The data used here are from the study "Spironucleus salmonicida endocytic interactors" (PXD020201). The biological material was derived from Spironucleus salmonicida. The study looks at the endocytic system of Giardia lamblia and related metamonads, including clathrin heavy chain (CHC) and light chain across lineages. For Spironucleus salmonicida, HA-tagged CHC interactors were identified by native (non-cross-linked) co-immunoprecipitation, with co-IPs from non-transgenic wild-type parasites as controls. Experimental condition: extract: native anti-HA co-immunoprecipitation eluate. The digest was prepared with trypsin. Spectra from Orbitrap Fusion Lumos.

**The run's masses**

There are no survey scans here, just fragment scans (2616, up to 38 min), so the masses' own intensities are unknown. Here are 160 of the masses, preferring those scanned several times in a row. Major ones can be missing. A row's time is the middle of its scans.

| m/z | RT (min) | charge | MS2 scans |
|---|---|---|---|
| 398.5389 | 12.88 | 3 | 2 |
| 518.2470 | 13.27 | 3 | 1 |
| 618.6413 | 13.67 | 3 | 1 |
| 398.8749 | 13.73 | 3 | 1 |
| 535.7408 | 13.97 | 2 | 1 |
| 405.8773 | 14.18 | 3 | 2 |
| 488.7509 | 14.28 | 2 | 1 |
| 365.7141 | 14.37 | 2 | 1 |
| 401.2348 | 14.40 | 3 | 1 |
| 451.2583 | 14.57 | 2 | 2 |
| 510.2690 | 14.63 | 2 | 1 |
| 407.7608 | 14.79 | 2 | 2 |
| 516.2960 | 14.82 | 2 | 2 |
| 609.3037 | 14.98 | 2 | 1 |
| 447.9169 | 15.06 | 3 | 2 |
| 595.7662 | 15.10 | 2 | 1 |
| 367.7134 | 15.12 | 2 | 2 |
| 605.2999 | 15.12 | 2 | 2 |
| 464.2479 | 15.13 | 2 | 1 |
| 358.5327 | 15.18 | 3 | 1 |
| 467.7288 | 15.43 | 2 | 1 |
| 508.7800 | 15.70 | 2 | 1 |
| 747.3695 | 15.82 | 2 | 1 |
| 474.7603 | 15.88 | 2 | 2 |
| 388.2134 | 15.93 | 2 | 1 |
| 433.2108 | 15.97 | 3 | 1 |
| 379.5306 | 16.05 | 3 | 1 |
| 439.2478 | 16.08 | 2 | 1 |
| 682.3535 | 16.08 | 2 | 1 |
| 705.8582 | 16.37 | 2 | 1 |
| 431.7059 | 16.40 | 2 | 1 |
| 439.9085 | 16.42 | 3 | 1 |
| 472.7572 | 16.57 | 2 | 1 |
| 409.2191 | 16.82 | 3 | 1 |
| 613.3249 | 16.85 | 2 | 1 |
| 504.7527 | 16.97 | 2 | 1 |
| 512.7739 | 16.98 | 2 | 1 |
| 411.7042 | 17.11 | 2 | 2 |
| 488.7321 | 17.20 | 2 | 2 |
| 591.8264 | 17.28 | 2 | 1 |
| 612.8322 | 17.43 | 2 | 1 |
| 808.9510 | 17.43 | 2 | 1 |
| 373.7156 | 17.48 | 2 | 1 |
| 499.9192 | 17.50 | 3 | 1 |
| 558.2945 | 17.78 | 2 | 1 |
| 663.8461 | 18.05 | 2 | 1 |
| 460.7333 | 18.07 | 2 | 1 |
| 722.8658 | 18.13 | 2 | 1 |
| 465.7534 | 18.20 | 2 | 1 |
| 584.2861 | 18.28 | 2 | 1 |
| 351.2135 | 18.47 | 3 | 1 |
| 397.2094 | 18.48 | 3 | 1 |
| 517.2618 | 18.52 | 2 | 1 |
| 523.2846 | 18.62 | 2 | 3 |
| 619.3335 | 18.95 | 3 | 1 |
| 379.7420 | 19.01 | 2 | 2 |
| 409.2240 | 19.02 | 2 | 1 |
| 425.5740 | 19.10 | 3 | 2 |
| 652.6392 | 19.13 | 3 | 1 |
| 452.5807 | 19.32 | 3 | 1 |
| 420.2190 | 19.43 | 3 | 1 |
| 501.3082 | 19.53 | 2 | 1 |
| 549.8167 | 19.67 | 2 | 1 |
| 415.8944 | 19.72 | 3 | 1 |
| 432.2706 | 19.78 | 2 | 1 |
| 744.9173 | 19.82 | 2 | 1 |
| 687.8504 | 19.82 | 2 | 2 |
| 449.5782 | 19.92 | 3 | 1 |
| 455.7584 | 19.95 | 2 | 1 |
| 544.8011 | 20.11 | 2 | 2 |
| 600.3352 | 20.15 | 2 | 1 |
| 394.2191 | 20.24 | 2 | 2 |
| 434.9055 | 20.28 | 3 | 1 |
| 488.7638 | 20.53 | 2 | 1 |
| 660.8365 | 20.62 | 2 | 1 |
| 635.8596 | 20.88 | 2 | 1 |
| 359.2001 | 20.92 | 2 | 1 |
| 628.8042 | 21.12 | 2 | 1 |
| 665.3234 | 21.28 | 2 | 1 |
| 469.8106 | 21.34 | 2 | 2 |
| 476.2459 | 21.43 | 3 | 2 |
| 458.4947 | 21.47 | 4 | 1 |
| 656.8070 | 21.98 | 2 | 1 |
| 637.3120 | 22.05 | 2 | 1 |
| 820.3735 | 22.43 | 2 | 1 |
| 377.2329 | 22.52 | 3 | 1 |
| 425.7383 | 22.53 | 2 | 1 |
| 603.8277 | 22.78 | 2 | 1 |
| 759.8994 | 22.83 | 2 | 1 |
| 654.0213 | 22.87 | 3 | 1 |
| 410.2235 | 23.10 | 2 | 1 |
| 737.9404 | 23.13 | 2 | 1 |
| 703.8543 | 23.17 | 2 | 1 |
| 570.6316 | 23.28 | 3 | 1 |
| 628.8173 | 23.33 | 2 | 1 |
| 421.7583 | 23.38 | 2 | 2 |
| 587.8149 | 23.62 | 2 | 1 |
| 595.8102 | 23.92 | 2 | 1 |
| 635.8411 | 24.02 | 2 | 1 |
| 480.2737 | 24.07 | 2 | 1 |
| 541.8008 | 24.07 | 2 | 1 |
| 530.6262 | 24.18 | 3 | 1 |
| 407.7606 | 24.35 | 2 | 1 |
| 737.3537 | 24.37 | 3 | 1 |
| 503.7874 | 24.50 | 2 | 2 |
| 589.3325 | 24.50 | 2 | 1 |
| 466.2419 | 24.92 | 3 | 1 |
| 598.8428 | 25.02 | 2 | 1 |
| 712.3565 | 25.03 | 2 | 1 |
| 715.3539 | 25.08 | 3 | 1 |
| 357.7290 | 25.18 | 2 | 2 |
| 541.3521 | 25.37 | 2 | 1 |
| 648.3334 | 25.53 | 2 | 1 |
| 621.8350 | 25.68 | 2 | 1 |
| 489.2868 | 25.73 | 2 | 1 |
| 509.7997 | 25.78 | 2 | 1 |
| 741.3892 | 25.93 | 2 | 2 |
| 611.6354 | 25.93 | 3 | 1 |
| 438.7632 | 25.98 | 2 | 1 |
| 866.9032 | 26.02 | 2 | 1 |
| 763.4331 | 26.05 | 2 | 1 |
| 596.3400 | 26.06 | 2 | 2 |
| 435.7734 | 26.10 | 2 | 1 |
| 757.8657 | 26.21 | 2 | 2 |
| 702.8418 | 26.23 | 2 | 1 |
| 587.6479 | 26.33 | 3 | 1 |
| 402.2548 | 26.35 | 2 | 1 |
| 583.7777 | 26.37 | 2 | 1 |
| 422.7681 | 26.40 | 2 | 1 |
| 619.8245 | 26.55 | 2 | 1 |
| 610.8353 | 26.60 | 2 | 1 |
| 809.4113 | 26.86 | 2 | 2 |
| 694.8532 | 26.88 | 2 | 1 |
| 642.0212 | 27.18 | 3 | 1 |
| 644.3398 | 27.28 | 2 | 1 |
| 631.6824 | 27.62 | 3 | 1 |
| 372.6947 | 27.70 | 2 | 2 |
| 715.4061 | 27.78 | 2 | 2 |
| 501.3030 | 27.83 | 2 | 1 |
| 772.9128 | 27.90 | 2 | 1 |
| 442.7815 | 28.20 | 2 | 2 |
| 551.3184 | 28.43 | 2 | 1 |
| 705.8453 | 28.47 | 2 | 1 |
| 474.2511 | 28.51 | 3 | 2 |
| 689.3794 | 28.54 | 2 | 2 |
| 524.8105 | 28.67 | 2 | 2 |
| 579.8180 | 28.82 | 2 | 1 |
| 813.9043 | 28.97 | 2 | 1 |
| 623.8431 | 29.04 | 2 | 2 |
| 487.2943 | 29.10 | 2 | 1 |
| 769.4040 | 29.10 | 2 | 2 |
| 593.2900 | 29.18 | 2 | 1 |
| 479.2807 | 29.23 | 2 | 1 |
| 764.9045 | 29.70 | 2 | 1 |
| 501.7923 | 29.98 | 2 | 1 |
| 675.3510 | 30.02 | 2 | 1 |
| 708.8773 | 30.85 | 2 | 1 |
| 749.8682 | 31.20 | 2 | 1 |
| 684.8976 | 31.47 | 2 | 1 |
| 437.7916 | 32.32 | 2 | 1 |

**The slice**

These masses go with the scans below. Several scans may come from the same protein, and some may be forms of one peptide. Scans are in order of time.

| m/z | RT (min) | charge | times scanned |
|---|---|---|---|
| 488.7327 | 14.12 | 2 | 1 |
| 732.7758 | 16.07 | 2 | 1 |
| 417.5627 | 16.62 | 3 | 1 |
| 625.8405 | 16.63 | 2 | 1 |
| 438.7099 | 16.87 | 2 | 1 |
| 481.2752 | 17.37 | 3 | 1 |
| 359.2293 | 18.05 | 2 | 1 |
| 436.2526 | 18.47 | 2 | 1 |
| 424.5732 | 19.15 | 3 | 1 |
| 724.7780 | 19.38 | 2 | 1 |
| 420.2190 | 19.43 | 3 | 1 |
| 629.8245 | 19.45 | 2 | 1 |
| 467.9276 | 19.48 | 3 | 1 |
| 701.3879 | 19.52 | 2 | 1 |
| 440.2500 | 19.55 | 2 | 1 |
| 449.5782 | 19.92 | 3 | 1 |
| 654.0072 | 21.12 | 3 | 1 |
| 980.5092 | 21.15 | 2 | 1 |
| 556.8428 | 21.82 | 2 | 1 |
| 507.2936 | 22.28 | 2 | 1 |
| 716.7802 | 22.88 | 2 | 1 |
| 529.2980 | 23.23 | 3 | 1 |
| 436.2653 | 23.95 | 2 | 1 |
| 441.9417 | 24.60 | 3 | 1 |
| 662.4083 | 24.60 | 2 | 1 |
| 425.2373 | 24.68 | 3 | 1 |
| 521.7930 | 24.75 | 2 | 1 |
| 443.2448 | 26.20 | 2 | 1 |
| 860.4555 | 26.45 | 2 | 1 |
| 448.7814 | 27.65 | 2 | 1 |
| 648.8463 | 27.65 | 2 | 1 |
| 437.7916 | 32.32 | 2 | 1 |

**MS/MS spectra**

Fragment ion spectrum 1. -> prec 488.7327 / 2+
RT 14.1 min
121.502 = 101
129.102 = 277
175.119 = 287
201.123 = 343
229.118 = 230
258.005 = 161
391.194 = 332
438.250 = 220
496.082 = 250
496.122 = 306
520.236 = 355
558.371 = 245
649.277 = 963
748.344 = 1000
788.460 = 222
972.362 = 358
Peak assignments: 175.119 (y1) | 201.123 (a2) | 229.118 (b2) | 391.194 (y3) | 520.236 (y4) | 649.277 (y5) | 748.344 (y6)
Top candidate: EVVEETDR - 99%

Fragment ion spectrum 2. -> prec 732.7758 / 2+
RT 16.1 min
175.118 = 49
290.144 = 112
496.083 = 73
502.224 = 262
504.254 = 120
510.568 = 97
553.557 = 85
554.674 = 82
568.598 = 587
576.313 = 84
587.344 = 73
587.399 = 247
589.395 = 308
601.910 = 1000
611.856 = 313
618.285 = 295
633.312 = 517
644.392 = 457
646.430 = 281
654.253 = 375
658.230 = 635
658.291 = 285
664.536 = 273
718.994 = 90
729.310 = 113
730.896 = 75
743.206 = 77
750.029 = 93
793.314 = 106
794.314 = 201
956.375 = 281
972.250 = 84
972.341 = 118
Peak assignments: 175.118 (y1) | 290.144 (y2) | 502.224 (y4) | 729.310 (y7-CH4SO) | 793.314 (y7) | 956.375 (y8)
Top candidate: EMTM(+15.99)YGSM(+15.99)PDDR - 85% / something unlisted - 15%

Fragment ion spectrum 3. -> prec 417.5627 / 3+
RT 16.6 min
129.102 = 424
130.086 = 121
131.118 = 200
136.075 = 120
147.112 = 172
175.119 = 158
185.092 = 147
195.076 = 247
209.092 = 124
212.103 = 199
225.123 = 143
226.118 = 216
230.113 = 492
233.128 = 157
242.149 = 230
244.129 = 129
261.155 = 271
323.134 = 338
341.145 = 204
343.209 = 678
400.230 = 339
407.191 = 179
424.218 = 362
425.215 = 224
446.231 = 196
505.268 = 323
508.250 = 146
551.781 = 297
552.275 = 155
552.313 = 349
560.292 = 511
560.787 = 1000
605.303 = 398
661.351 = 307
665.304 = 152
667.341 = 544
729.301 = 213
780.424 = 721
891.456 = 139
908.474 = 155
Peak assignments: 129.102 (y1-H2O) | 130.086 (y1-NH3) | 136.075 (Y immonium) | 147.112 (y1) | 212.103 (internal QT-H2O) | 225.123 (b2-NH3) | 230.113 (internal QT) | 242.149 (b2) | 244.129 (y2-NH3) | 261.155 (y2) | 407.191 (y3-NH3) | 424.218 (y3) | 446.231 (y7-NH3++) | 505.268 (y8++) | 552.313 (y4) | 560.292 (y9-H2O++) | 560.787 (y9-NH3++) | 667.341 (y5) | 780.424 (y6) | 891.456 (y7-NH3) | 908.474 (y7)
Top candidate: IQTQLDKYNK - 99%

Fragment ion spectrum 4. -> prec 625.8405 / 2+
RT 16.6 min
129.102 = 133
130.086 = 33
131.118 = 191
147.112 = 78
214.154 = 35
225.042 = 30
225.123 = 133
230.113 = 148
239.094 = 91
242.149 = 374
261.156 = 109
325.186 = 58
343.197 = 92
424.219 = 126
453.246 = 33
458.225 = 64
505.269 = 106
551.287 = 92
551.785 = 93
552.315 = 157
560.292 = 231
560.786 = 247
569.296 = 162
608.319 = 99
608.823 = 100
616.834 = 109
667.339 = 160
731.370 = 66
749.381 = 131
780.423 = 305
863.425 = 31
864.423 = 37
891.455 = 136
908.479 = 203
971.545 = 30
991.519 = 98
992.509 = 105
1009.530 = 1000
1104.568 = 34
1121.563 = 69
The same neutral mass as scan 3, at another charge and at about the same time. Shared peaks include that scan's y1, y2, y3, y4, y5, y6, y7 and y8++.
Peak assignments: 129.102 (y1-H2O) | 130.086 (y1-NH3) | 147.112 (y1) | 214.154 (a2) | 225.123 (b2-NH3) | 230.113 (internal QT) | 242.149 (b2) | 261.156 (y2) | 325.186 (b3-H2O) | 343.197 (b3) | 424.219 (y3) | 453.246 (b4-H2O) | 458.225 (internal TQLD) | 505.269 (y8++) | 552.315 (y4) | 560.292 (y9-H2O++) | 560.786 (y9-NH3++) | 569.296 (y9++) | 616.834 (prec-H2O++) | 667.339 (y5) | 780.423 (y6) | 891.455 (y7-NH3) | 908.479 (y7) | 991.519 (y8-H2O) | 992.509 (y8-NH3) | 1009.530 (y8) | 1104.568 (b9)
Top candidate: IQTQLDKYNK - 99%

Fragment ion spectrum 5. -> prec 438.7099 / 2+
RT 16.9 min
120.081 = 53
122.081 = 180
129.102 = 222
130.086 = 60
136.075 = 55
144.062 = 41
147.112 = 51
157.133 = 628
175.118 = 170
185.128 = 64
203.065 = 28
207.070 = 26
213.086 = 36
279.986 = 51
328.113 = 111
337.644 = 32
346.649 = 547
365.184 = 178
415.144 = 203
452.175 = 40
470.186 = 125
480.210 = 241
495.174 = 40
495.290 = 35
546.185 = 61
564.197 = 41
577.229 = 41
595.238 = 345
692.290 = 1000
Peak assignments: 129.102 (y1-H2O) | 130.086 (y1-NH3) | 147.112 (y1) | 157.133 (a2) | 185.128 (b2) | 203.065 (internal DS) | 213.086 (internal PD) | 328.113 (internal PDD) | 337.644 (y6-H2O++) | 346.649 (y6++) | 365.184 (y3) | 415.144 (internal PDDS) | 480.210 (y4) | 546.185 (internal PDDSM) | 577.229 (y5-H2O) | 595.238 (y5) | 692.290 (y6)
Top candidate: AIPDDSMK - 95%

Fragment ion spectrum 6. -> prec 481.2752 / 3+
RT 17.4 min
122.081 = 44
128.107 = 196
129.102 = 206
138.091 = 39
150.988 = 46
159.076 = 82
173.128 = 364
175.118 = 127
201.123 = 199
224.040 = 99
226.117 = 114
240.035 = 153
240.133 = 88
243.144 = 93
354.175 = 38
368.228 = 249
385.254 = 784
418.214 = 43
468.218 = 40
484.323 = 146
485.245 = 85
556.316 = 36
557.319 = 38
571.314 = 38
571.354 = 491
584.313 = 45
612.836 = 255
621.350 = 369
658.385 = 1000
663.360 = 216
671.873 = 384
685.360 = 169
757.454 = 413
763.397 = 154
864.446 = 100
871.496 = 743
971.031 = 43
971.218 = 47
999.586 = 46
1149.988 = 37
Peak assignments: 159.076 (internal TG) | 173.128 (a2) | 175.118 (y1) | 201.123 (b2) | 240.133 (b3-H2O) | 243.144 (internal NK) | 368.228 (y3-NH3) | 385.254 (y3) | 484.323 (y4) | 557.319 (y10++) | 571.314 (b6) | 571.354 (y5) | 612.836 (y12-NH3++) | 621.350 (y12++) | 658.385 (y6) | 663.360 (y13-NH3++) | 671.873 (y13++) | 685.360 (b7) | 757.454 (y7) | 871.496 (y8) | 999.586 (y9)
Top candidate: VTGANKNVSSVPIR - 99%

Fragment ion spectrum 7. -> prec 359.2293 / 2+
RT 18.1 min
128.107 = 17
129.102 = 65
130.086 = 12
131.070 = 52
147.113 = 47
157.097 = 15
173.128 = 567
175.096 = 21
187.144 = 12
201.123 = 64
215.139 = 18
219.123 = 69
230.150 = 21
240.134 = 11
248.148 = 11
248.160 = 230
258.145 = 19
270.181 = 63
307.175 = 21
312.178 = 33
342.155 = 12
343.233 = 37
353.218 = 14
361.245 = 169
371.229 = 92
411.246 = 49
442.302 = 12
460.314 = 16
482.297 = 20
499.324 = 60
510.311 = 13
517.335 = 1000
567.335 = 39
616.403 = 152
Peak assignments: 129.102 (y1-H2O) | 130.086 (y1-NH3) | 147.113 (y1) | 157.097 (internal VG) | 173.128 (a2) | 187.144 (internal LT-CO) | 201.123 (b2) | 215.139 (internal LT) | 230.150 (a3) | 240.134 (b3-H2O) | 248.160 (y2) | 258.145 (b3) | 270.181 (internal GVL) | 343.233 (y3-H2O) | 361.245 (y3) | 371.229 (internal GVLT) | 442.302 (y4-H2O) | 460.314 (y4) | 499.324 (y5-H2O) | 517.335 (y5) | 616.403 (y6)
Top candidate: TVGVLTK - 99%

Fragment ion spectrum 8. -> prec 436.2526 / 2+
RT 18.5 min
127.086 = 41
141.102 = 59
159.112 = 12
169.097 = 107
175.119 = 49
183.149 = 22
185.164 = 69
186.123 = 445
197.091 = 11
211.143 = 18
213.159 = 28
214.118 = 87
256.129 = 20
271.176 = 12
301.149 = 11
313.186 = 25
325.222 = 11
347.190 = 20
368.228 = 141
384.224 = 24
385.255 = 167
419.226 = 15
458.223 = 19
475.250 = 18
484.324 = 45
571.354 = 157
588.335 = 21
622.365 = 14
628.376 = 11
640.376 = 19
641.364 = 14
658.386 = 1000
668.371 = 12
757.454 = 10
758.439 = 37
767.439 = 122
Against scan 6, the neutral mass is about 570.31 Da lighter. Recurring here: scan 6's y1, y3, y4, y5, y6 and y7.
Peak assignments: 175.119 (y1) | 183.149 (internal PI-CO) | 186.123 (a2) | 197.091 (b2-NH3) | 211.143 (internal PI) | 214.118 (b2) | 271.176 (y2-NH3) | 301.149 (b3) | 368.228 (y3-NH3) | 385.255 (y3) | 484.324 (y4) | 571.354 (y5) | 640.376 (y6-H2O) | 641.364 (y6-NH3) | 658.386 (y6) | 757.454 (y7)
Top candidate: NVSSVPIR - 99%
Likely also present: IVAIQAEK [z=2] - 213.159 (b2) | 347.190 (y3) | 475.250 (y4) | 588.335 (y5) | 758.439 (y7)

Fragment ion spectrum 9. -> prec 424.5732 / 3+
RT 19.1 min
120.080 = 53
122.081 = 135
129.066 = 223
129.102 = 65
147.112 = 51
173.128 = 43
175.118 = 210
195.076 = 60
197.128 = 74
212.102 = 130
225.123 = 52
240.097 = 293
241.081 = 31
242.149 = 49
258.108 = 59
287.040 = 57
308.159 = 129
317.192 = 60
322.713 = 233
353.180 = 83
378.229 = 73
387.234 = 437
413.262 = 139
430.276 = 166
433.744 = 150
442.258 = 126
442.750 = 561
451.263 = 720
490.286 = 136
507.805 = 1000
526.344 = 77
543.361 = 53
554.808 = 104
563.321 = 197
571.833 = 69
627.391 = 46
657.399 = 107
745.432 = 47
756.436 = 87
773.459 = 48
Peak assignments: 175.118 (y1) | 240.097 (b2-H2O) | 241.081 (b2-NH3) | 242.149 (internal QL) | 258.108 (b2) | 322.713 (y5++) | 353.180 (b3-H2O) | 378.229 (y6-H2O++) | 387.234 (y6++) | 413.262 (y3-NH3) | 442.258 (y7-H2O++) | 442.750 (y7-NH3++) | 451.263 (y7++) | 507.805 (y8++) | 526.344 (y4-NH3) | 563.321 (y9-NH3++) | 571.833 (y9++) | 627.391 (y5-NH3) | 756.436 (y6-NH3) | 773.459 (y6)
Top candidate: EQLQETLVRR - 99%

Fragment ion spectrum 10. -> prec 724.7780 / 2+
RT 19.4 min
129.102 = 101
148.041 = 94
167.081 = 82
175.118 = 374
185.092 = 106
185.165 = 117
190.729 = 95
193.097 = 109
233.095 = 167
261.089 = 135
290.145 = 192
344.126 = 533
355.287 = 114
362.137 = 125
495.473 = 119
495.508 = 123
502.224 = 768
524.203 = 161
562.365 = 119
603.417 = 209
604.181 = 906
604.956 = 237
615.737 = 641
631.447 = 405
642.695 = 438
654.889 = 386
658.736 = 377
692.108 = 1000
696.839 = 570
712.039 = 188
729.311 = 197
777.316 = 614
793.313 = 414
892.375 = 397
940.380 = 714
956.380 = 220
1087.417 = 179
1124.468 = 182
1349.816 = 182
Against scan 2, the neutral mass is about 16.00 Da lighter. Shared peaks include that scan's y1, y2 and y4. Shifted by that mass: scan 2's y7 to 777.316, y8 to 940.380.
Peak assignments: 175.118 (y1) | 233.095 (a2) | 261.089 (b2) | 290.145 (y2) | 344.126 (b3-H2O) | 362.137 (b3) | 502.224 (y4) | 777.316 (y7) | 940.380 (y8) | 1087.417 (y9) | 1124.468 (y10-CH4SO)
Top candidate: EMTM(+15.99)YGSMPDDR - 80% / EMTMYGSM(+15.99)PDDR - 20%
Positional isomers that this scan does not fully resolve.

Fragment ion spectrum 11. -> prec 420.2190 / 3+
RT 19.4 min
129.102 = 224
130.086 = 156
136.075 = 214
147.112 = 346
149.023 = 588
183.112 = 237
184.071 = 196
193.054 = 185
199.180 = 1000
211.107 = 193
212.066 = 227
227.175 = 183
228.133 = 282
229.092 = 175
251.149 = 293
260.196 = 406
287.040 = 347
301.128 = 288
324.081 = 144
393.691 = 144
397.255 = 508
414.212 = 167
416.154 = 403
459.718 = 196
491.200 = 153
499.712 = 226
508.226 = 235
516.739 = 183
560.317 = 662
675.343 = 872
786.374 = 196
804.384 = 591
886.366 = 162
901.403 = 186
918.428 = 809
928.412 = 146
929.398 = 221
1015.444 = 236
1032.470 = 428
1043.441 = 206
Peak assignments: 129.102 (y1-H2O) | 130.086 (y1-NH3) | 136.075 (Y immonium) | 147.112 (y1) | 199.180 (a2) | 227.175 (b2) | 228.133 (internal LN) | 229.092 (internal NN) | 251.149 (internal HL) | 260.196 (y2) | 301.128 (internal YH) | 393.691 (y6-H2O++) | 397.255 (y3) | 414.212 (prec-H2O+++) | 416.154 (internal DYH) | 459.718 (y7++) | 508.226 (y8-NH3++) | 516.739 (y8++) | 560.317 (y4) | 675.343 (y5) | 786.374 (y6-H2O) | 804.384 (y6) | 901.403 (y7-NH3) | 918.428 (y7) | 1015.444 (y8-NH3) | 1032.470 (y8)
Top candidate: ILNNEDYHLK - 99%

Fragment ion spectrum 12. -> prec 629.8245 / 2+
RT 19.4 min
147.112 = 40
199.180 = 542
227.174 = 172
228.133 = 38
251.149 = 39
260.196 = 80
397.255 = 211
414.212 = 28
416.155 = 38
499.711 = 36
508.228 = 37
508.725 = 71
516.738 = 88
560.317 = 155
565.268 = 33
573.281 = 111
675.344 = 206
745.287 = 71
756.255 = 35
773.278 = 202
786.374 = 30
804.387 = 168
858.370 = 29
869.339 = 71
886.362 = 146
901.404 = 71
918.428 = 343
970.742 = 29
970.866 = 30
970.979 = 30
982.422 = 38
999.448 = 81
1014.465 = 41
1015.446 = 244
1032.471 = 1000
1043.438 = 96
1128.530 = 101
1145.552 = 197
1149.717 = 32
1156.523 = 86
Same neutral mass as scan 11, in a different charge state and at about the same time. Recurring here: that scan's y2, y3, y4, y5, y6, y7, y8 and y8++.
Peak assignments: 147.112 (y1) | 199.180 (a2) | 227.174 (b2) | 228.133 (internal LN) | 251.149 (internal HL) | 260.196 (y2) | 397.255 (y3) | 414.212 (internal YHL) | 416.155 (internal DYH) | 508.228 (y8-NH3++) | 516.738 (y8++) | 560.317 (y4) | 573.281 (y9++) | 675.344 (y5) | 786.374 (y6-H2O) | 804.387 (y6) | 901.404 (y7-NH3) | 918.428 (y7) | 982.422 (b8-NH3) | 999.448 (b8) | 1014.465 (y8-H2O) | 1015.446 (y8-NH3) | 1032.471 (y8) | 1128.530 (y9-NH3) | 1145.552 (y9)
Top candidate: ILNNEDYHLK - 99%

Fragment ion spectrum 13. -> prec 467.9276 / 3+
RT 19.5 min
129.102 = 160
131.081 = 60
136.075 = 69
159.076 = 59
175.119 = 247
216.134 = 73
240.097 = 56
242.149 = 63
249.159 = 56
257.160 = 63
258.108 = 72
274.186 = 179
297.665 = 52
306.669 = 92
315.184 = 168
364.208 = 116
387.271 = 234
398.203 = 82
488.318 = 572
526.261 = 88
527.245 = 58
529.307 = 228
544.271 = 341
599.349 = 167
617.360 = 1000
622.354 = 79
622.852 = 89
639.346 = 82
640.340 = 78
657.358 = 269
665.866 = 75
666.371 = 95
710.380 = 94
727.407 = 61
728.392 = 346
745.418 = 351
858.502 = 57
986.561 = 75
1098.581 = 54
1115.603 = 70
Peak assignments: 131.081 (a2) | 159.076 (b2) | 175.119 (y1) | 216.134 (internal SK) | 240.097 (internal EQ-H2O) | 242.149 (internal QL) | 257.160 (y2-NH3) | 258.108 (internal EQ) | 274.186 (y2) | 364.208 (y6-H2O++) | 387.271 (y3) | 398.203 (b4-H2O) | 488.318 (y4) | 526.261 (b5-H2O) | 527.245 (b5-NH3) | 544.271 (b5) | 599.349 (y5-H2O) | 617.360 (y5) | 622.354 (y10++) | 622.852 (y10++ isotope) | 639.346 (b6-H2O) | 657.358 (b6) | 665.866 (y11++) | 666.371 (y11++ isotope) | 727.407 (y6-H2O) | 728.392 (y6-NH3) | 745.418 (y6) | 858.502 (y7) | 986.561 (y8) | 1098.581 (y9-NH3) | 1115.603 (y9)
Top candidate: ASKEQLQETLVR - 99%

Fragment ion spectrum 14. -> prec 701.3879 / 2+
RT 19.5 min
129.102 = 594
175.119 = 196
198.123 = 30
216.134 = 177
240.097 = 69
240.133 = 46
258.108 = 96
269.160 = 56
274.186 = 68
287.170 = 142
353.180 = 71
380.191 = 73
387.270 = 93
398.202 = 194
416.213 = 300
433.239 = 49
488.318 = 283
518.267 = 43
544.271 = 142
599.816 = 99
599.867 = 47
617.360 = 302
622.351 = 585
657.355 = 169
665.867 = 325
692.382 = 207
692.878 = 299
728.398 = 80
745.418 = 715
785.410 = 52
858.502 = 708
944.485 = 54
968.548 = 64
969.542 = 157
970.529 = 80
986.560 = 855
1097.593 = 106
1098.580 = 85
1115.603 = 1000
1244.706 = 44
Same neutral mass as scan 13, at another charge and at about the same time. The peaks in common include that scan's y4, y5, y6, y7, y8, y9, y10++ and y11++.
Peak assignments: 175.119 (y1) | 198.123 (internal SK-H2O) | 216.134 (internal SK) | 240.097 (internal EQ-H2O) | 258.108 (internal EQ) | 269.160 (b3-H2O) | 274.186 (y2) | 287.170 (b3) | 387.270 (y3) | 398.202 (b4-H2O) | 416.213 (b4) | 488.318 (y4) | 544.271 (b5) | 617.360 (y5) | 622.351 (y10++) | 657.355 (b6) | 665.867 (y11++) | 692.382 (prec-H2O++) | 692.878 (prec-NH3++) | 728.398 (y6-NH3) | 745.418 (y6) | 785.410 (b7) | 858.502 (y7) | 968.548 (y8-H2O) | 969.542 (y8-NH3) | 986.560 (y8) | 1097.593 (y9-H2O) | 1098.580 (y9-NH3) | 1115.603 (y9)
Top candidate: ASKEQLQETLVR - 99%

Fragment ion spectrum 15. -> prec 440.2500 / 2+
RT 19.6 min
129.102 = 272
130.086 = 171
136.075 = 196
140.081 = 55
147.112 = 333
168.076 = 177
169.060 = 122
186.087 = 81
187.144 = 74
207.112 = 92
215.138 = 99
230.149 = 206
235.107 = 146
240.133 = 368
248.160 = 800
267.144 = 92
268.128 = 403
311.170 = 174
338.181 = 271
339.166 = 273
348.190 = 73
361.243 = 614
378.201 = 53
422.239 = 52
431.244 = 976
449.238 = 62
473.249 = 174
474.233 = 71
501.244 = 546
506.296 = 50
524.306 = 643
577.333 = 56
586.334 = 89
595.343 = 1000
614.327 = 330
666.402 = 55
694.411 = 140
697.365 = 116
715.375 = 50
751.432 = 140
Peak assignments: 129.102 (y1-H2O) | 130.086 (y1-NH3) | 136.075 (Y immonium) | 147.112 (y1) | 168.076 (b2-H2O) | 169.060 (b2-NH3) | 186.087 (b2) | 187.144 (internal LT-CO) | 207.112 (internal AY-CO) | 215.138 (internal LT) | 230.149 (y2-H2O) | 235.107 (internal AY) | 248.160 (y2) | 267.144 (b3-H2O) | 268.128 (b3-NH3) | 338.181 (b4-H2O) | 339.166 (b4-NH3) | 348.190 (internal AYL) | 361.243 (y3) | 378.201 (internal YLT) | 431.244 (prec-H2O++) | 449.238 (internal AYLT) | 501.244 (b5-H2O) | 506.296 (y4-H2O) | 524.306 (y4) | 577.333 (y5-H2O) | 595.343 (y5) | 614.327 (b6-H2O) | 694.411 (y6) | 715.375 (b7-H2O) | 751.432 (y7)
Top candidate: QGVAYLTK - 99%

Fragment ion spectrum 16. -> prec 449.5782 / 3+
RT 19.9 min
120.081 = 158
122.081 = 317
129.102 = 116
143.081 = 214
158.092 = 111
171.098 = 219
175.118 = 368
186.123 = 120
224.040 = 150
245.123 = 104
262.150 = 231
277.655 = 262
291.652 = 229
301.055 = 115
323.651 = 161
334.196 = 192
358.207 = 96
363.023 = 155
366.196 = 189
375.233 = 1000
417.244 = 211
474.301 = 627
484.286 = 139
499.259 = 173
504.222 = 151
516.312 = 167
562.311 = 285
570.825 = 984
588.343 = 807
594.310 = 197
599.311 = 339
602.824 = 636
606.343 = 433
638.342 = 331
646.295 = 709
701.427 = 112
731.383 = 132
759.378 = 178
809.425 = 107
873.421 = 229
Peak assignments: 143.081 (b2) | 158.092 (y1-NH3) | 175.118 (y1) | 186.123 (a3) | 245.123 (y2-NH3) | 262.150 (y2) | 323.651 (b6++) | 358.207 (y3-NH3) | 375.233 (y3) | 474.301 (y4) | 499.259 (b5) | 504.222 (internal AREM(+15.99)) | 570.825 (y10-CH4SO++) | 588.343 (y5) | 594.310 (y10-NH3++) | 602.824 (y10++) | 606.343 (y11-CH4SO++) | 638.342 (y11++) | 646.295 (b6) | 701.427 (y6) | 731.383 (a7) | 759.378 (b7) | 809.425 (b8-CH4SO) | 873.421 (b8)
Top candidate: AAAREM(+15.99)INVLSR - 99%

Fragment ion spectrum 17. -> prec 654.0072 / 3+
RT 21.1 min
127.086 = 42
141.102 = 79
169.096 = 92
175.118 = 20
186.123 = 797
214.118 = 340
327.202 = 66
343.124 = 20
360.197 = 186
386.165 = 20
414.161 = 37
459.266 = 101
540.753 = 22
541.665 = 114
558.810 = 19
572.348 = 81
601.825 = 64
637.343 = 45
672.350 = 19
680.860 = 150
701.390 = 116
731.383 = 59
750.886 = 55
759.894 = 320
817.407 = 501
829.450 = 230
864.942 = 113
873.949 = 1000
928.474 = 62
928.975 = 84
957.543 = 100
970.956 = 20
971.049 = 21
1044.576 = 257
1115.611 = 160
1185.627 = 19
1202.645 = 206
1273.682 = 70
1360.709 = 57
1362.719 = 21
Peak assignments: 175.118 (y1) | 186.123 (a2) | 214.118 (b2) | 327.202 (b3) | 360.197 (y4) | 459.266 (y5) | 572.348 (y6) | 601.825 (y12++) | 637.343 (y13++) | 672.350 (y14-NH3++) | 680.860 (y14++) | 701.390 (y7) | 731.383 (y15++) | 750.886 (y16-H2O++) | 759.894 (y16++) | 817.407 (y17++) | 829.450 (y8) | 864.942 (y18-H2O++) | 873.949 (y18++) | 957.543 (y9) | 1044.576 (y10) | 1115.611 (y11) | 1185.627 (y12-NH3) | 1202.645 (y12) | 1273.682 (y13) | 1360.709 (y14)
Top candidate: NVLDGTSASASKQELVGGAR - 99%

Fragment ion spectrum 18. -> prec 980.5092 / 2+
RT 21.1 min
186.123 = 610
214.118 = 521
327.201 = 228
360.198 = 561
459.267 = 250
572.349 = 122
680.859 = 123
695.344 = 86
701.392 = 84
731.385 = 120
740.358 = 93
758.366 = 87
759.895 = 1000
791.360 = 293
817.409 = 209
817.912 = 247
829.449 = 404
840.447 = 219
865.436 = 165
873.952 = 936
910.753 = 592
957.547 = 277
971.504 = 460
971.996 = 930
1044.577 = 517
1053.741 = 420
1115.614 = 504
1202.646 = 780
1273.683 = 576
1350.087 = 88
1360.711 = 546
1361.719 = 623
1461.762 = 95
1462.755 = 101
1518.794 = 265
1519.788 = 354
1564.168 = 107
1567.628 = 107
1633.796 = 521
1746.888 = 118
Same neutral mass as scan 17, at another charge and at about the same time. Recurring here: that scan's y12, y13, y14, y14++, y15++, y16++, y17++ and y18++.
Peak assignments: 186.123 (a2) | 214.118 (b2) | 327.201 (b3) | 360.198 (y4) | 459.267 (y5) | 572.349 (y6) | 680.859 (y14++) | 701.392 (y7) | 731.385 (y15++) | 740.358 (b8-H2O) | 758.366 (b8) | 759.895 (y16++) | 817.409 (y17++) | 817.912 (y17++ isotope) | 829.449 (y8) | 865.436 (y18-NH3++) | 873.952 (y18++) | 957.547 (y9) | 971.504 (prec-H2O++) | 971.996 (prec-NH3++) | 1044.577 (y10) | 1115.614 (y11) | 1202.646 (y12) | 1273.683 (y13) | 1360.711 (y14) | 1361.719 (y14 isotope) | 1461.762 (y15) | 1462.755 (y15 isotope) | 1518.794 (y16) | 1519.788 (y16 isotope) | 1633.796 (y17) | 1746.888 (y18)
Top candidate: NVLDGTSASASKQELVGGAR - 99%

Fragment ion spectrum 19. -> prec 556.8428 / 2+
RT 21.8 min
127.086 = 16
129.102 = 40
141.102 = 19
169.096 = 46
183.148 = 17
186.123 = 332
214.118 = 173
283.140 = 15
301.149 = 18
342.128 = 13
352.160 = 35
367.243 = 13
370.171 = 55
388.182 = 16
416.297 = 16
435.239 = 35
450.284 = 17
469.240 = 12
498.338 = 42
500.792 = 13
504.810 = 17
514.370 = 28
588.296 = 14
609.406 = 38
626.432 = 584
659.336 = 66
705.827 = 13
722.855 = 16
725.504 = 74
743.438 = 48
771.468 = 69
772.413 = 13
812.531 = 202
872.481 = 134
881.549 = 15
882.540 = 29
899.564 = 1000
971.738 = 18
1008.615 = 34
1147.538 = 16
Relative to scan 8, the neutral mass is about 241.18 Da heavier. Shared peaks include scan 8's b2 and b3. Moved by the same mass: scan 8's y1 to 416.297 (y3 here), y3 to 626.432 (y5 here), y4 to 725.504 (y6 here), y5 to 812.531 (y7 here), y6 to 899.564 (y8 here).
Peak assignments: 129.102 (y1-H2O) | 186.123 (a2) | 214.118 (b2) | 283.140 (b3-H2O) | 301.149 (b3) | 367.243 (internal PIR) | 370.171 (b4-H2O) | 388.182 (b4) | 416.297 (y3) | 450.284 (y8++) | 469.240 (b5-H2O) | 609.406 (y5-NH3) | 626.432 (y5) | 725.504 (y6) | 812.531 (y7) | 881.549 (y8-H2O) | 882.540 (y8-NH3) | 899.564 (y8)
Top candidate: NVSSVPIRLK - 99%

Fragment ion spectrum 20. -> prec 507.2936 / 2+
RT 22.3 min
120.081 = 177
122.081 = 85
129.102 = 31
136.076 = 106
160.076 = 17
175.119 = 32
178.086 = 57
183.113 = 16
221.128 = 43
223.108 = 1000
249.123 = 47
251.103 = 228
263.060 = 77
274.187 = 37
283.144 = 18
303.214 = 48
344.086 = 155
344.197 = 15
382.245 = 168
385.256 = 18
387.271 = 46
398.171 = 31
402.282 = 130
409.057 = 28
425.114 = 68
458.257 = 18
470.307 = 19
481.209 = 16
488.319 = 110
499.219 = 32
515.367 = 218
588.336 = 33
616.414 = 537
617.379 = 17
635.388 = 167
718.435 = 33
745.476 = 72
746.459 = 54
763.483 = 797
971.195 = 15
Peak assignments: 120.081 (F immonium) | 129.102 (y1-H2O) | 136.076 (Y immonium) | 221.128 (internal FT-CO) | 223.108 (a2) | 249.123 (internal FT) | 251.103 (b2) | 303.214 (y2) | 382.245 (y6++) | 385.256 (y3-NH3) | 398.171 (b3) | 402.282 (y3) | 470.307 (internal TIVR) | 481.209 (b4-H2O) | 499.219 (b4) | 515.367 (y4) | 616.414 (y5) | 745.476 (y6-H2O) | 746.459 (y6-NH3) | 763.483 (y6)
Top candidate: SYFTIVRK - 99%

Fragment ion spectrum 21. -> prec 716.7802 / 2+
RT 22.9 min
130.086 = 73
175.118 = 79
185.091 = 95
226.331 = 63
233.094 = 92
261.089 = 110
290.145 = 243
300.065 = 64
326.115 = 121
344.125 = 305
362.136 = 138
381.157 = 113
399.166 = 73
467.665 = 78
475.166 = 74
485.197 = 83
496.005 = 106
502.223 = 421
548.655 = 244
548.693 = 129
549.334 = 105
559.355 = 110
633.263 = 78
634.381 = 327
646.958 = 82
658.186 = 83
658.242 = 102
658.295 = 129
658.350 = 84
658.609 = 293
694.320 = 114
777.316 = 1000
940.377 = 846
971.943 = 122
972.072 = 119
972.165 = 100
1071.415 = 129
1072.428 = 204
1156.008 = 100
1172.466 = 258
Relative to scan 2, this peptide measures about 31.99 Da lighter. Recurring here: scan 2's y1, y2 and y4.
Peak assignments: 175.118 (y1) | 233.094 (a2) | 261.089 (b2) | 290.145 (y2) | 344.125 (b3-H2O) | 362.136 (b3) | 475.166 (b4-H2O) | 485.197 (y4-NH3) | 502.223 (y4) | 633.263 (y5) | 777.316 (y7) | 940.377 (y8) | 1071.415 (y9) | 1172.466 (y10)
Top candidate: EMTMYGSMPDDR - 99%

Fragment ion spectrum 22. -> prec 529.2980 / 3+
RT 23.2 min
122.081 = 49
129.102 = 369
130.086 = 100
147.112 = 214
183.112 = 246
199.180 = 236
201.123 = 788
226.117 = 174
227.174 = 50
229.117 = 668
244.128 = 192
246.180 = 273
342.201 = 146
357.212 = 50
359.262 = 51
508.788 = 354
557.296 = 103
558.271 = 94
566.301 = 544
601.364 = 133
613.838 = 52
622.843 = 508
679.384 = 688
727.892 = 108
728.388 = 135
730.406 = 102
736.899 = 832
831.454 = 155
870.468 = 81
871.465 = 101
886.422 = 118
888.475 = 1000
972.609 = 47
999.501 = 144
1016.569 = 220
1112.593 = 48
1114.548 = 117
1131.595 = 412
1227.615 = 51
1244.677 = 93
Peak assignments: 129.102 (y1-H2O) | 130.086 (y1-NH3) | 147.112 (y1) | 199.180 (internal II-CO) | 201.123 (a2) | 227.174 (internal II) | 229.117 (b2) | 244.128 (internal DK) | 246.180 (y2) | 342.201 (b3) | 357.212 (internal IDK) | 359.262 (y3) | 508.788 (y9++) | 557.296 (b10++) | 566.301 (y10++) | 601.364 (y5) | 613.838 (y11-H2O++) | 622.843 (y11++) | 679.384 (y12++) | 727.892 (y13-H2O++) | 728.388 (y13-NH3++) | 730.406 (y6) | 736.899 (y13++) | 831.454 (y7) | 870.468 (y8-H2O) | 888.475 (y8) | 1016.569 (y9) | 1131.595 (y10) | 1227.615 (b11) | 1244.677 (y11)
Top candidate: IDIIDKGTEQNIVK - 99%

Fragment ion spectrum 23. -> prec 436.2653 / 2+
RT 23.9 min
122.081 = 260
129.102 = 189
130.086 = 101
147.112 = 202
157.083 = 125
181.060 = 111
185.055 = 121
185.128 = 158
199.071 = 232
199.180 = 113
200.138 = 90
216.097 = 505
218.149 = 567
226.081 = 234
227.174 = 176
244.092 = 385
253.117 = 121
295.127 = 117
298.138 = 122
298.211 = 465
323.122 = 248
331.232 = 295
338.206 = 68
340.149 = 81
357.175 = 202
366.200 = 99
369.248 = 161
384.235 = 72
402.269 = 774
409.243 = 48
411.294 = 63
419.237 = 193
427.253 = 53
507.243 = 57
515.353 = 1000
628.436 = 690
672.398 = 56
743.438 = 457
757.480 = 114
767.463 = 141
Peak assignments: 129.102 (y1-H2O) | 130.086 (y1-NH3) | 147.112 (y1) | 185.128 (internal IA) | 199.180 (internal LI-CO) | 200.138 (y2-H2O) | 216.097 (a2) | 218.149 (y2) | 226.081 (b2-H2O) | 227.174 (internal LI) | 244.092 (b2) | 298.211 (internal LIA) | 331.232 (y3) | 340.149 (b3-NH3) | 357.175 (b3) | 369.248 (internal IAIA) | 402.269 (y4) | 411.294 (internal LIAI) | 427.253 (internal ELIA) | 515.353 (y5) | 628.436 (y6) | 757.480 (y7)
Top candidate: NELIAIAK - 99%

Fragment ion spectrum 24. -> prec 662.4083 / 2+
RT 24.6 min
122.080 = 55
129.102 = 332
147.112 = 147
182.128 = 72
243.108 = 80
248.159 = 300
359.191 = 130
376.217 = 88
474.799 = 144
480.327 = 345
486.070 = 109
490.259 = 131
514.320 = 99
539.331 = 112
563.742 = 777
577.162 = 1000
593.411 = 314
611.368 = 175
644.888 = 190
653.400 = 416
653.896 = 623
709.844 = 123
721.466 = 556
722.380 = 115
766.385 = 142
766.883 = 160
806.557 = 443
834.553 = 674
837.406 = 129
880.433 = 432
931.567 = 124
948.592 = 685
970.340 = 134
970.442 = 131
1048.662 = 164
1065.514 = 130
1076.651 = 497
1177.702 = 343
Peak assignments: 129.102 (y1-H2O) | 147.112 (y1) | 243.108 (internal NQ) | 248.159 (y2) | 359.191 (y3-NH3) | 376.217 (y3) | 474.799 (b8++) | 480.327 (b4) | 490.259 (y4) | 593.411 (b5) | 653.400 (prec-H2O++) | 653.896 (prec-NH3++) | 721.466 (b6) | 806.557 (a7) | 834.553 (b7) | 931.567 (b8-NH3) | 948.592 (b8) | 1048.662 (a9) | 1076.651 (b9) | 1177.702 (b10)
Top candidate: RPLILQLNQTK - 99%

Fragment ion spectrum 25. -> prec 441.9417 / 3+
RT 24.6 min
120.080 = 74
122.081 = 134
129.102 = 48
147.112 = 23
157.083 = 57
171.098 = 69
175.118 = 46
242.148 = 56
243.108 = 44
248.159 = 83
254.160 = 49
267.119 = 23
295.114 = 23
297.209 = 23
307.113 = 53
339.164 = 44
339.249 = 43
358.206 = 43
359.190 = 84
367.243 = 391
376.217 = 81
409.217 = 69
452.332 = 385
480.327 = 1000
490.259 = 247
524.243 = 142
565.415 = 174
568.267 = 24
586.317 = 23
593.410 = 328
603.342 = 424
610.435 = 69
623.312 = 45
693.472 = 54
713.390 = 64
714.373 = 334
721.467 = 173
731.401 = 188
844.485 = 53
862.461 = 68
Same neutral mass as scan 24, in a different charge state and at about the same time. Shared peaks include scan 24's b4, b5, b6, y1, y2, y3 and y4.
Peak assignments: 129.102 (y1-H2O) | 147.112 (y1) | 175.118 (b3-H2O++) | 242.148 (internal LQ) | 243.108 (internal NQ) | 248.159 (y2) | 254.160 (b2) | 297.209 (b5++) | 339.249 (a3) | 358.206 (y3-H2O) | 359.190 (y3-NH3) | 367.243 (b3) | 376.217 (y3) | 452.332 (a4) | 480.327 (b4) | 490.259 (y4) | 565.415 (a5) | 586.317 (y5-NH3) | 593.410 (b5) | 603.342 (y5) | 693.472 (a6) | 713.390 (y6-H2O) | 714.373 (y6-NH3) | 721.467 (b6) | 731.401 (y6) | 844.485 (y7)
Top candidate: RPLILQLNQTK - 99%

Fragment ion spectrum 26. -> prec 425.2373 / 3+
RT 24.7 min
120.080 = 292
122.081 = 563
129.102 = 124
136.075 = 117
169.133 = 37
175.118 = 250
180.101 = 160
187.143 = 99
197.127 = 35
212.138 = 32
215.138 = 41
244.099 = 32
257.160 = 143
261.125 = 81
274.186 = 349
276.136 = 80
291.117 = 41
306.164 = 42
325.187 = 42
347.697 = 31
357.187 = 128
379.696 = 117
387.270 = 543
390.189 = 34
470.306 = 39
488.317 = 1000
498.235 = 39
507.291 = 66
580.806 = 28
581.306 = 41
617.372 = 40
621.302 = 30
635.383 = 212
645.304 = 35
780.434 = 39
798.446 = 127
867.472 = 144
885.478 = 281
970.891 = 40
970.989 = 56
Peak assignments: 120.080 (F immonium) | 136.075 (Y immonium) | 175.118 (y1) | 187.143 (internal TI-CO) | 197.127 (b2-CH4SO) | 215.138 (internal TI) | 257.160 (y2-NH3) | 261.125 (b2) | 274.186 (y2) | 276.136 (internal M(+15.99)K) | 387.270 (y3) | 470.306 (y4-H2O) | 488.317 (y4) | 507.291 (y8++) | 580.806 (y9++) | 617.372 (y5-H2O) | 621.302 (b5-H2O) | 635.383 (y5) | 780.434 (y6-H2O) | 798.446 (y6) | 867.472 (y7-H2O) | 885.478 (y7)
Top candidate: LM(+15.99)KSYFTIVR - 99%

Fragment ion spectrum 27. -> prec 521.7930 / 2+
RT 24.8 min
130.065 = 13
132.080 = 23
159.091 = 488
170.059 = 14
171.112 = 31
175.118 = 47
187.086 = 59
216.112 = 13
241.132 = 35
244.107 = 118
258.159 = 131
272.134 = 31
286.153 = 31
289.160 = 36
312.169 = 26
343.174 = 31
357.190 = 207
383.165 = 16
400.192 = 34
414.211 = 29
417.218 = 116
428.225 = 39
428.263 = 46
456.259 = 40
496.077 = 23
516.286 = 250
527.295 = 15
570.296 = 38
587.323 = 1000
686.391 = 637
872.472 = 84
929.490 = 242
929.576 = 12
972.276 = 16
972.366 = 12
Peak assignments: 159.091 (W immonium) | 171.112 (b2) | 175.118 (y1) | 216.112 (internal GW-CO) | 244.107 (internal GW) | 258.159 (internal WV-CO) | 272.134 (y2-NH3) | 286.153 (internal WV) | 289.160 (y2) | 343.174 (internal GWV) | 357.190 (b3) | 400.192 (y3-NH3) | 414.211 (internal GWVA) | 417.218 (y3) | 428.225 (y7-NH3++) | 428.263 (a4) | 456.259 (b4) | 516.286 (y4) | 527.295 (b5) | 570.296 (y5-NH3) | 587.323 (y5) | 686.391 (y6) | 872.472 (y7) | 929.490 (y8)
Top candidate: LGWVAVQNR - 99%

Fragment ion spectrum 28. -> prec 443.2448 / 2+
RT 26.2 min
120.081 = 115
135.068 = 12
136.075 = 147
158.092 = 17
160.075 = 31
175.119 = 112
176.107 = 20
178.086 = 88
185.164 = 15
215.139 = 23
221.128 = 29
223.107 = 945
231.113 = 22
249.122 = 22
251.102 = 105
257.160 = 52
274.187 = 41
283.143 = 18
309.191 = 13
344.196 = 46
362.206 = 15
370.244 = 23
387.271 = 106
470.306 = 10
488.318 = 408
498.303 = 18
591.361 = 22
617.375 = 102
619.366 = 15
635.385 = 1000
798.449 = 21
Relative to scan 20, this peptide measures about 128.10 Da lighter. Recurring here: that scan's b2. Shifted by that mass: scan 20's y2 to 175.119 (y1 here), y3 to 274.187 (y2 here), y4 to 387.271 (y3 here), y5 to 488.318 (y4 here), y6 to 635.385 (y5 here).
Peak assignments: 120.081 (F immonium) | 136.075 (Y immonium) | 158.092 (y1-NH3) | 175.119 (y1) | 215.139 (internal TI) | 221.128 (internal FT-CO) | 223.107 (a2) | 231.113 (internal FT-H2O) | 249.122 (internal FT) | 251.102 (b2) | 257.160 (y2-NH3) | 274.187 (y2) | 309.191 (y5-H2O++) | 344.196 (internal FTI-H2O) | 362.206 (internal FTI) | 370.244 (y3-NH3) | 387.271 (y3) | 470.306 (y4-H2O) | 488.318 (y4) | 617.375 (y5-H2O) | 635.385 (y5) | 798.449 (y6)
Top candidate: SYFTIVR - 99%

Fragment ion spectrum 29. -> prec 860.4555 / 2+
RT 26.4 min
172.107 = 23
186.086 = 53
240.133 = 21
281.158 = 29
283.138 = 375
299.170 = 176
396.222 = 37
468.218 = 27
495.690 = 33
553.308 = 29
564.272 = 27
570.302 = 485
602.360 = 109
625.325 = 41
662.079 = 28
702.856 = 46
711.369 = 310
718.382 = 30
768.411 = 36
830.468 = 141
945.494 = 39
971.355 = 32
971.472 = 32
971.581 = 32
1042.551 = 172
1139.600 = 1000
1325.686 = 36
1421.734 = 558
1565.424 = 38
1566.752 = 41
Peak assignments: 186.086 (b2) | 281.158 (b3-H2O) | 283.138 (internal PGQ) | 299.170 (b3) | 396.222 (b4) | 564.272 (b6-NH3) | 570.302 (y10++) | 602.360 (y5) | 625.325 (y11-H2O++) | 702.856 (y13-NH3++) | 711.369 (y13++) | 830.468 (y7) | 945.494 (y8) | 1042.551 (y9) | 1139.600 (y10) | 1421.734 (y13)
Top candidate: NALPGQPPDIDVQISR - 99%

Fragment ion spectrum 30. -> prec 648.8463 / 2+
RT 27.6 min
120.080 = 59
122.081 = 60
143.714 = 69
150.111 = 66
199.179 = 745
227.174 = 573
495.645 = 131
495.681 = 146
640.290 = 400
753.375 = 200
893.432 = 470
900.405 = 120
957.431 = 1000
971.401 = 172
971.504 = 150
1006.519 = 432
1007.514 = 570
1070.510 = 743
Peak assignments: 199.179 (a2) | 227.174 (b2) | 640.290 (y5) | 753.375 (y6) | 893.432 (y8-CH4SO) | 900.405 (y7) | 957.431 (y8) | 1006.519 (y9-CH4SO) | 1070.510 (y9)
Top candidate: LLLGM(+15.99)ISNYEK - 99%

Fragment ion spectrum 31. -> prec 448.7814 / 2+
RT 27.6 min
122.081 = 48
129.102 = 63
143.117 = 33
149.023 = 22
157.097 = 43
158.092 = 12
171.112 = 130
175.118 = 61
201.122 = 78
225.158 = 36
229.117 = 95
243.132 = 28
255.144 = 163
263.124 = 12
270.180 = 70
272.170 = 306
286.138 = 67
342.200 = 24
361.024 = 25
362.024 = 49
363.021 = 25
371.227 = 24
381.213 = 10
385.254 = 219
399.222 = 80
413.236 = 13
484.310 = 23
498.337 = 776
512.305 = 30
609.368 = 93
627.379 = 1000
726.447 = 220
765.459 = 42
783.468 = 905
Peak assignments: 129.102 (internal GV-CO) | 143.117 (a2) | 157.097 (internal GV) | 158.092 (y1-NH3) | 171.112 (b2) | 175.118 (y1) | 201.122 (internal VE-CO) | 229.117 (internal VE) | 243.132 (internal EL) | 255.144 (y2-NH3) | 270.180 (b3) | 272.170 (y2) | 286.138 (internal GVE) | 342.200 (internal VEL) | 371.227 (a4) | 381.213 (b4-H2O) | 385.254 (y3) | 399.222 (b4) | 484.310 (a5) | 498.337 (y4) | 512.305 (b5) | 609.368 (y5-H2O) | 627.379 (y5) | 726.447 (y6) | 765.459 (y7-H2O) | 783.468 (y7)
Top candidate: LGVELIPR - 99%

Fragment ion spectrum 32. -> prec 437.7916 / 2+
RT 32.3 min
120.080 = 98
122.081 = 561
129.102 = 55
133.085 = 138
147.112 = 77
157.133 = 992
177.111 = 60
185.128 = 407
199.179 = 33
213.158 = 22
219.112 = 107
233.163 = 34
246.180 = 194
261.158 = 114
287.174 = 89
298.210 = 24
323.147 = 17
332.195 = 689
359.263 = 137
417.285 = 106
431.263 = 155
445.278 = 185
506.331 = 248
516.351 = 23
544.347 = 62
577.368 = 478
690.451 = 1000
Peak assignments: 120.080 (F immonium) | 129.102 (y1-H2O) | 147.112 (y1) | 157.133 (a2) | 185.128 (b2) | 213.158 (internal LV) | 219.112 (internal AF) | 233.163 (internal FL-CO) | 246.180 (y2) | 261.158 (internal FL) | 298.210 (b3) | 332.195 (internal IAF) | 359.263 (y3) | 431.263 (internal AFLV) | 445.278 (internal IIAF) | 506.331 (y4) | 577.368 (y5) | 690.451 (y6)
Top candidate: AIIAFLVK - 99%

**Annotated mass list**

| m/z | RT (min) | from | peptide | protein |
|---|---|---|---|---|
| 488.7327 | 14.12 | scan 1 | EVVEETDR | Dynamin (V6LP58) |
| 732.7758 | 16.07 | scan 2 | EMTM(+15.99)YGSM(+15.99)PDDR | Dynamin (V6LP58) |
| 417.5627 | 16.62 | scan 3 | IQTQLDKYNK | Dynamin (V6LP58) |
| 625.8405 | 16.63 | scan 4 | IQTQLDKYNK | Dynamin (V6LP58) |
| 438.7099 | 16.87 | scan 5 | AIPDDSMK | Dynamin (V6LP58) |
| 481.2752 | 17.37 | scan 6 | VTGANKNVSSVPIR | Dynamin (V6LP58) |
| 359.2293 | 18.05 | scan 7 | TVGVLTK | Dynamin (V6LP58) |
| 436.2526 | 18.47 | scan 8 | NVSSVPIR | Dynamin (V6LP58) |
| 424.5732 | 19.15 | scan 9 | EQLQETLVRR | Dynamin (V6LP58) |
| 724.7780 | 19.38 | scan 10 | EMTM(+15.99)YGSMPDDR (site uncertain) | Dynamin (V6LP58) |
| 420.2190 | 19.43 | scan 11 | ILNNEDYHLK | Dynamin (V6LP58) |
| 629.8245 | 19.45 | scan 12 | ILNNEDYHLK | Dynamin (V6LP58) |
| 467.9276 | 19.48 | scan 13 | ASKEQLQETLVR | Dynamin (V6LP58) |
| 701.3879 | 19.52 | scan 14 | ASKEQLQETLVR | Dynamin (V6LP58) |
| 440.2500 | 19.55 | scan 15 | QGVAYLTK | Dynamin (V6LP58) |
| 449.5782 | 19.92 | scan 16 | AAAREM(+15.99)INVLSR | Dynamin (V6LP58) |
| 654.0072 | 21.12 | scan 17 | NVLDGTSASASKQELVGGAR | Dynamin (V6LP58) |
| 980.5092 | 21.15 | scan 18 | NVLDGTSASASKQELVGGAR | Dynamin (V6LP58) |
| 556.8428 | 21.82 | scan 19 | NVSSVPIRLK | Dynamin (V6LP58) |
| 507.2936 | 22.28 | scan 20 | SYFTIVRK | Dynamin (V6LP58) |
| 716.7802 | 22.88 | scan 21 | EMTMYGSMPDDR | Dynamin (V6LP58) |
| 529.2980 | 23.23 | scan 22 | IDIIDKGTEQNIVK | Dynamin (V6LP58) |
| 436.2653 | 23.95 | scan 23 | NELIAIAK | Dynamin (V6LP58) |
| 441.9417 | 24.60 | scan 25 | RPLILQLNQTK | Dynamin (V6LP58) |
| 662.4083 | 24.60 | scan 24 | RPLILQLNQTK | Dynamin (V6LP58) |
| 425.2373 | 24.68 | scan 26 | LM(+15.99)KSYFTIVR | Dynamin (V6LP58) |
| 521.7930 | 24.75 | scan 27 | LGWVAVQNR | Dynamin (V6LP58) |
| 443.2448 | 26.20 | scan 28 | SYFTIVR | Dynamin (V6LP58) |
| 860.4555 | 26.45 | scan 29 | NALPGQPPDIDVQISR | Dynamin (V6LP58) |
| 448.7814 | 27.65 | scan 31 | LGVELIPR | Dynamin (V6LP58) |
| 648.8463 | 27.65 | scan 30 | LLLGM(+15.99)ISNYEK | Dynamin (V6LP58) |
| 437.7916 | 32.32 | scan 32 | AIIAFLVK | Dynamin (V6LP58) |

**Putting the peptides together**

- Scans 1, 2, 3, 4, 5, 6, 7, 8, 9, 10, 11, 12, 13, 14, 15, 16, 17, 18, 19, 20, 21, 22, 23, 24, 25, 26, 27, 28, 29, 30, 31 and 32: 25 peptides of Dynamin (SS50377_14011, V6LP58). These scans cover residues 66-76, 111-134, 154-169, 211-250, 285-292, 313-334, 340-350, 354-373, 445-460, 637-655, 664-684 and 706-717 of its 746 residues.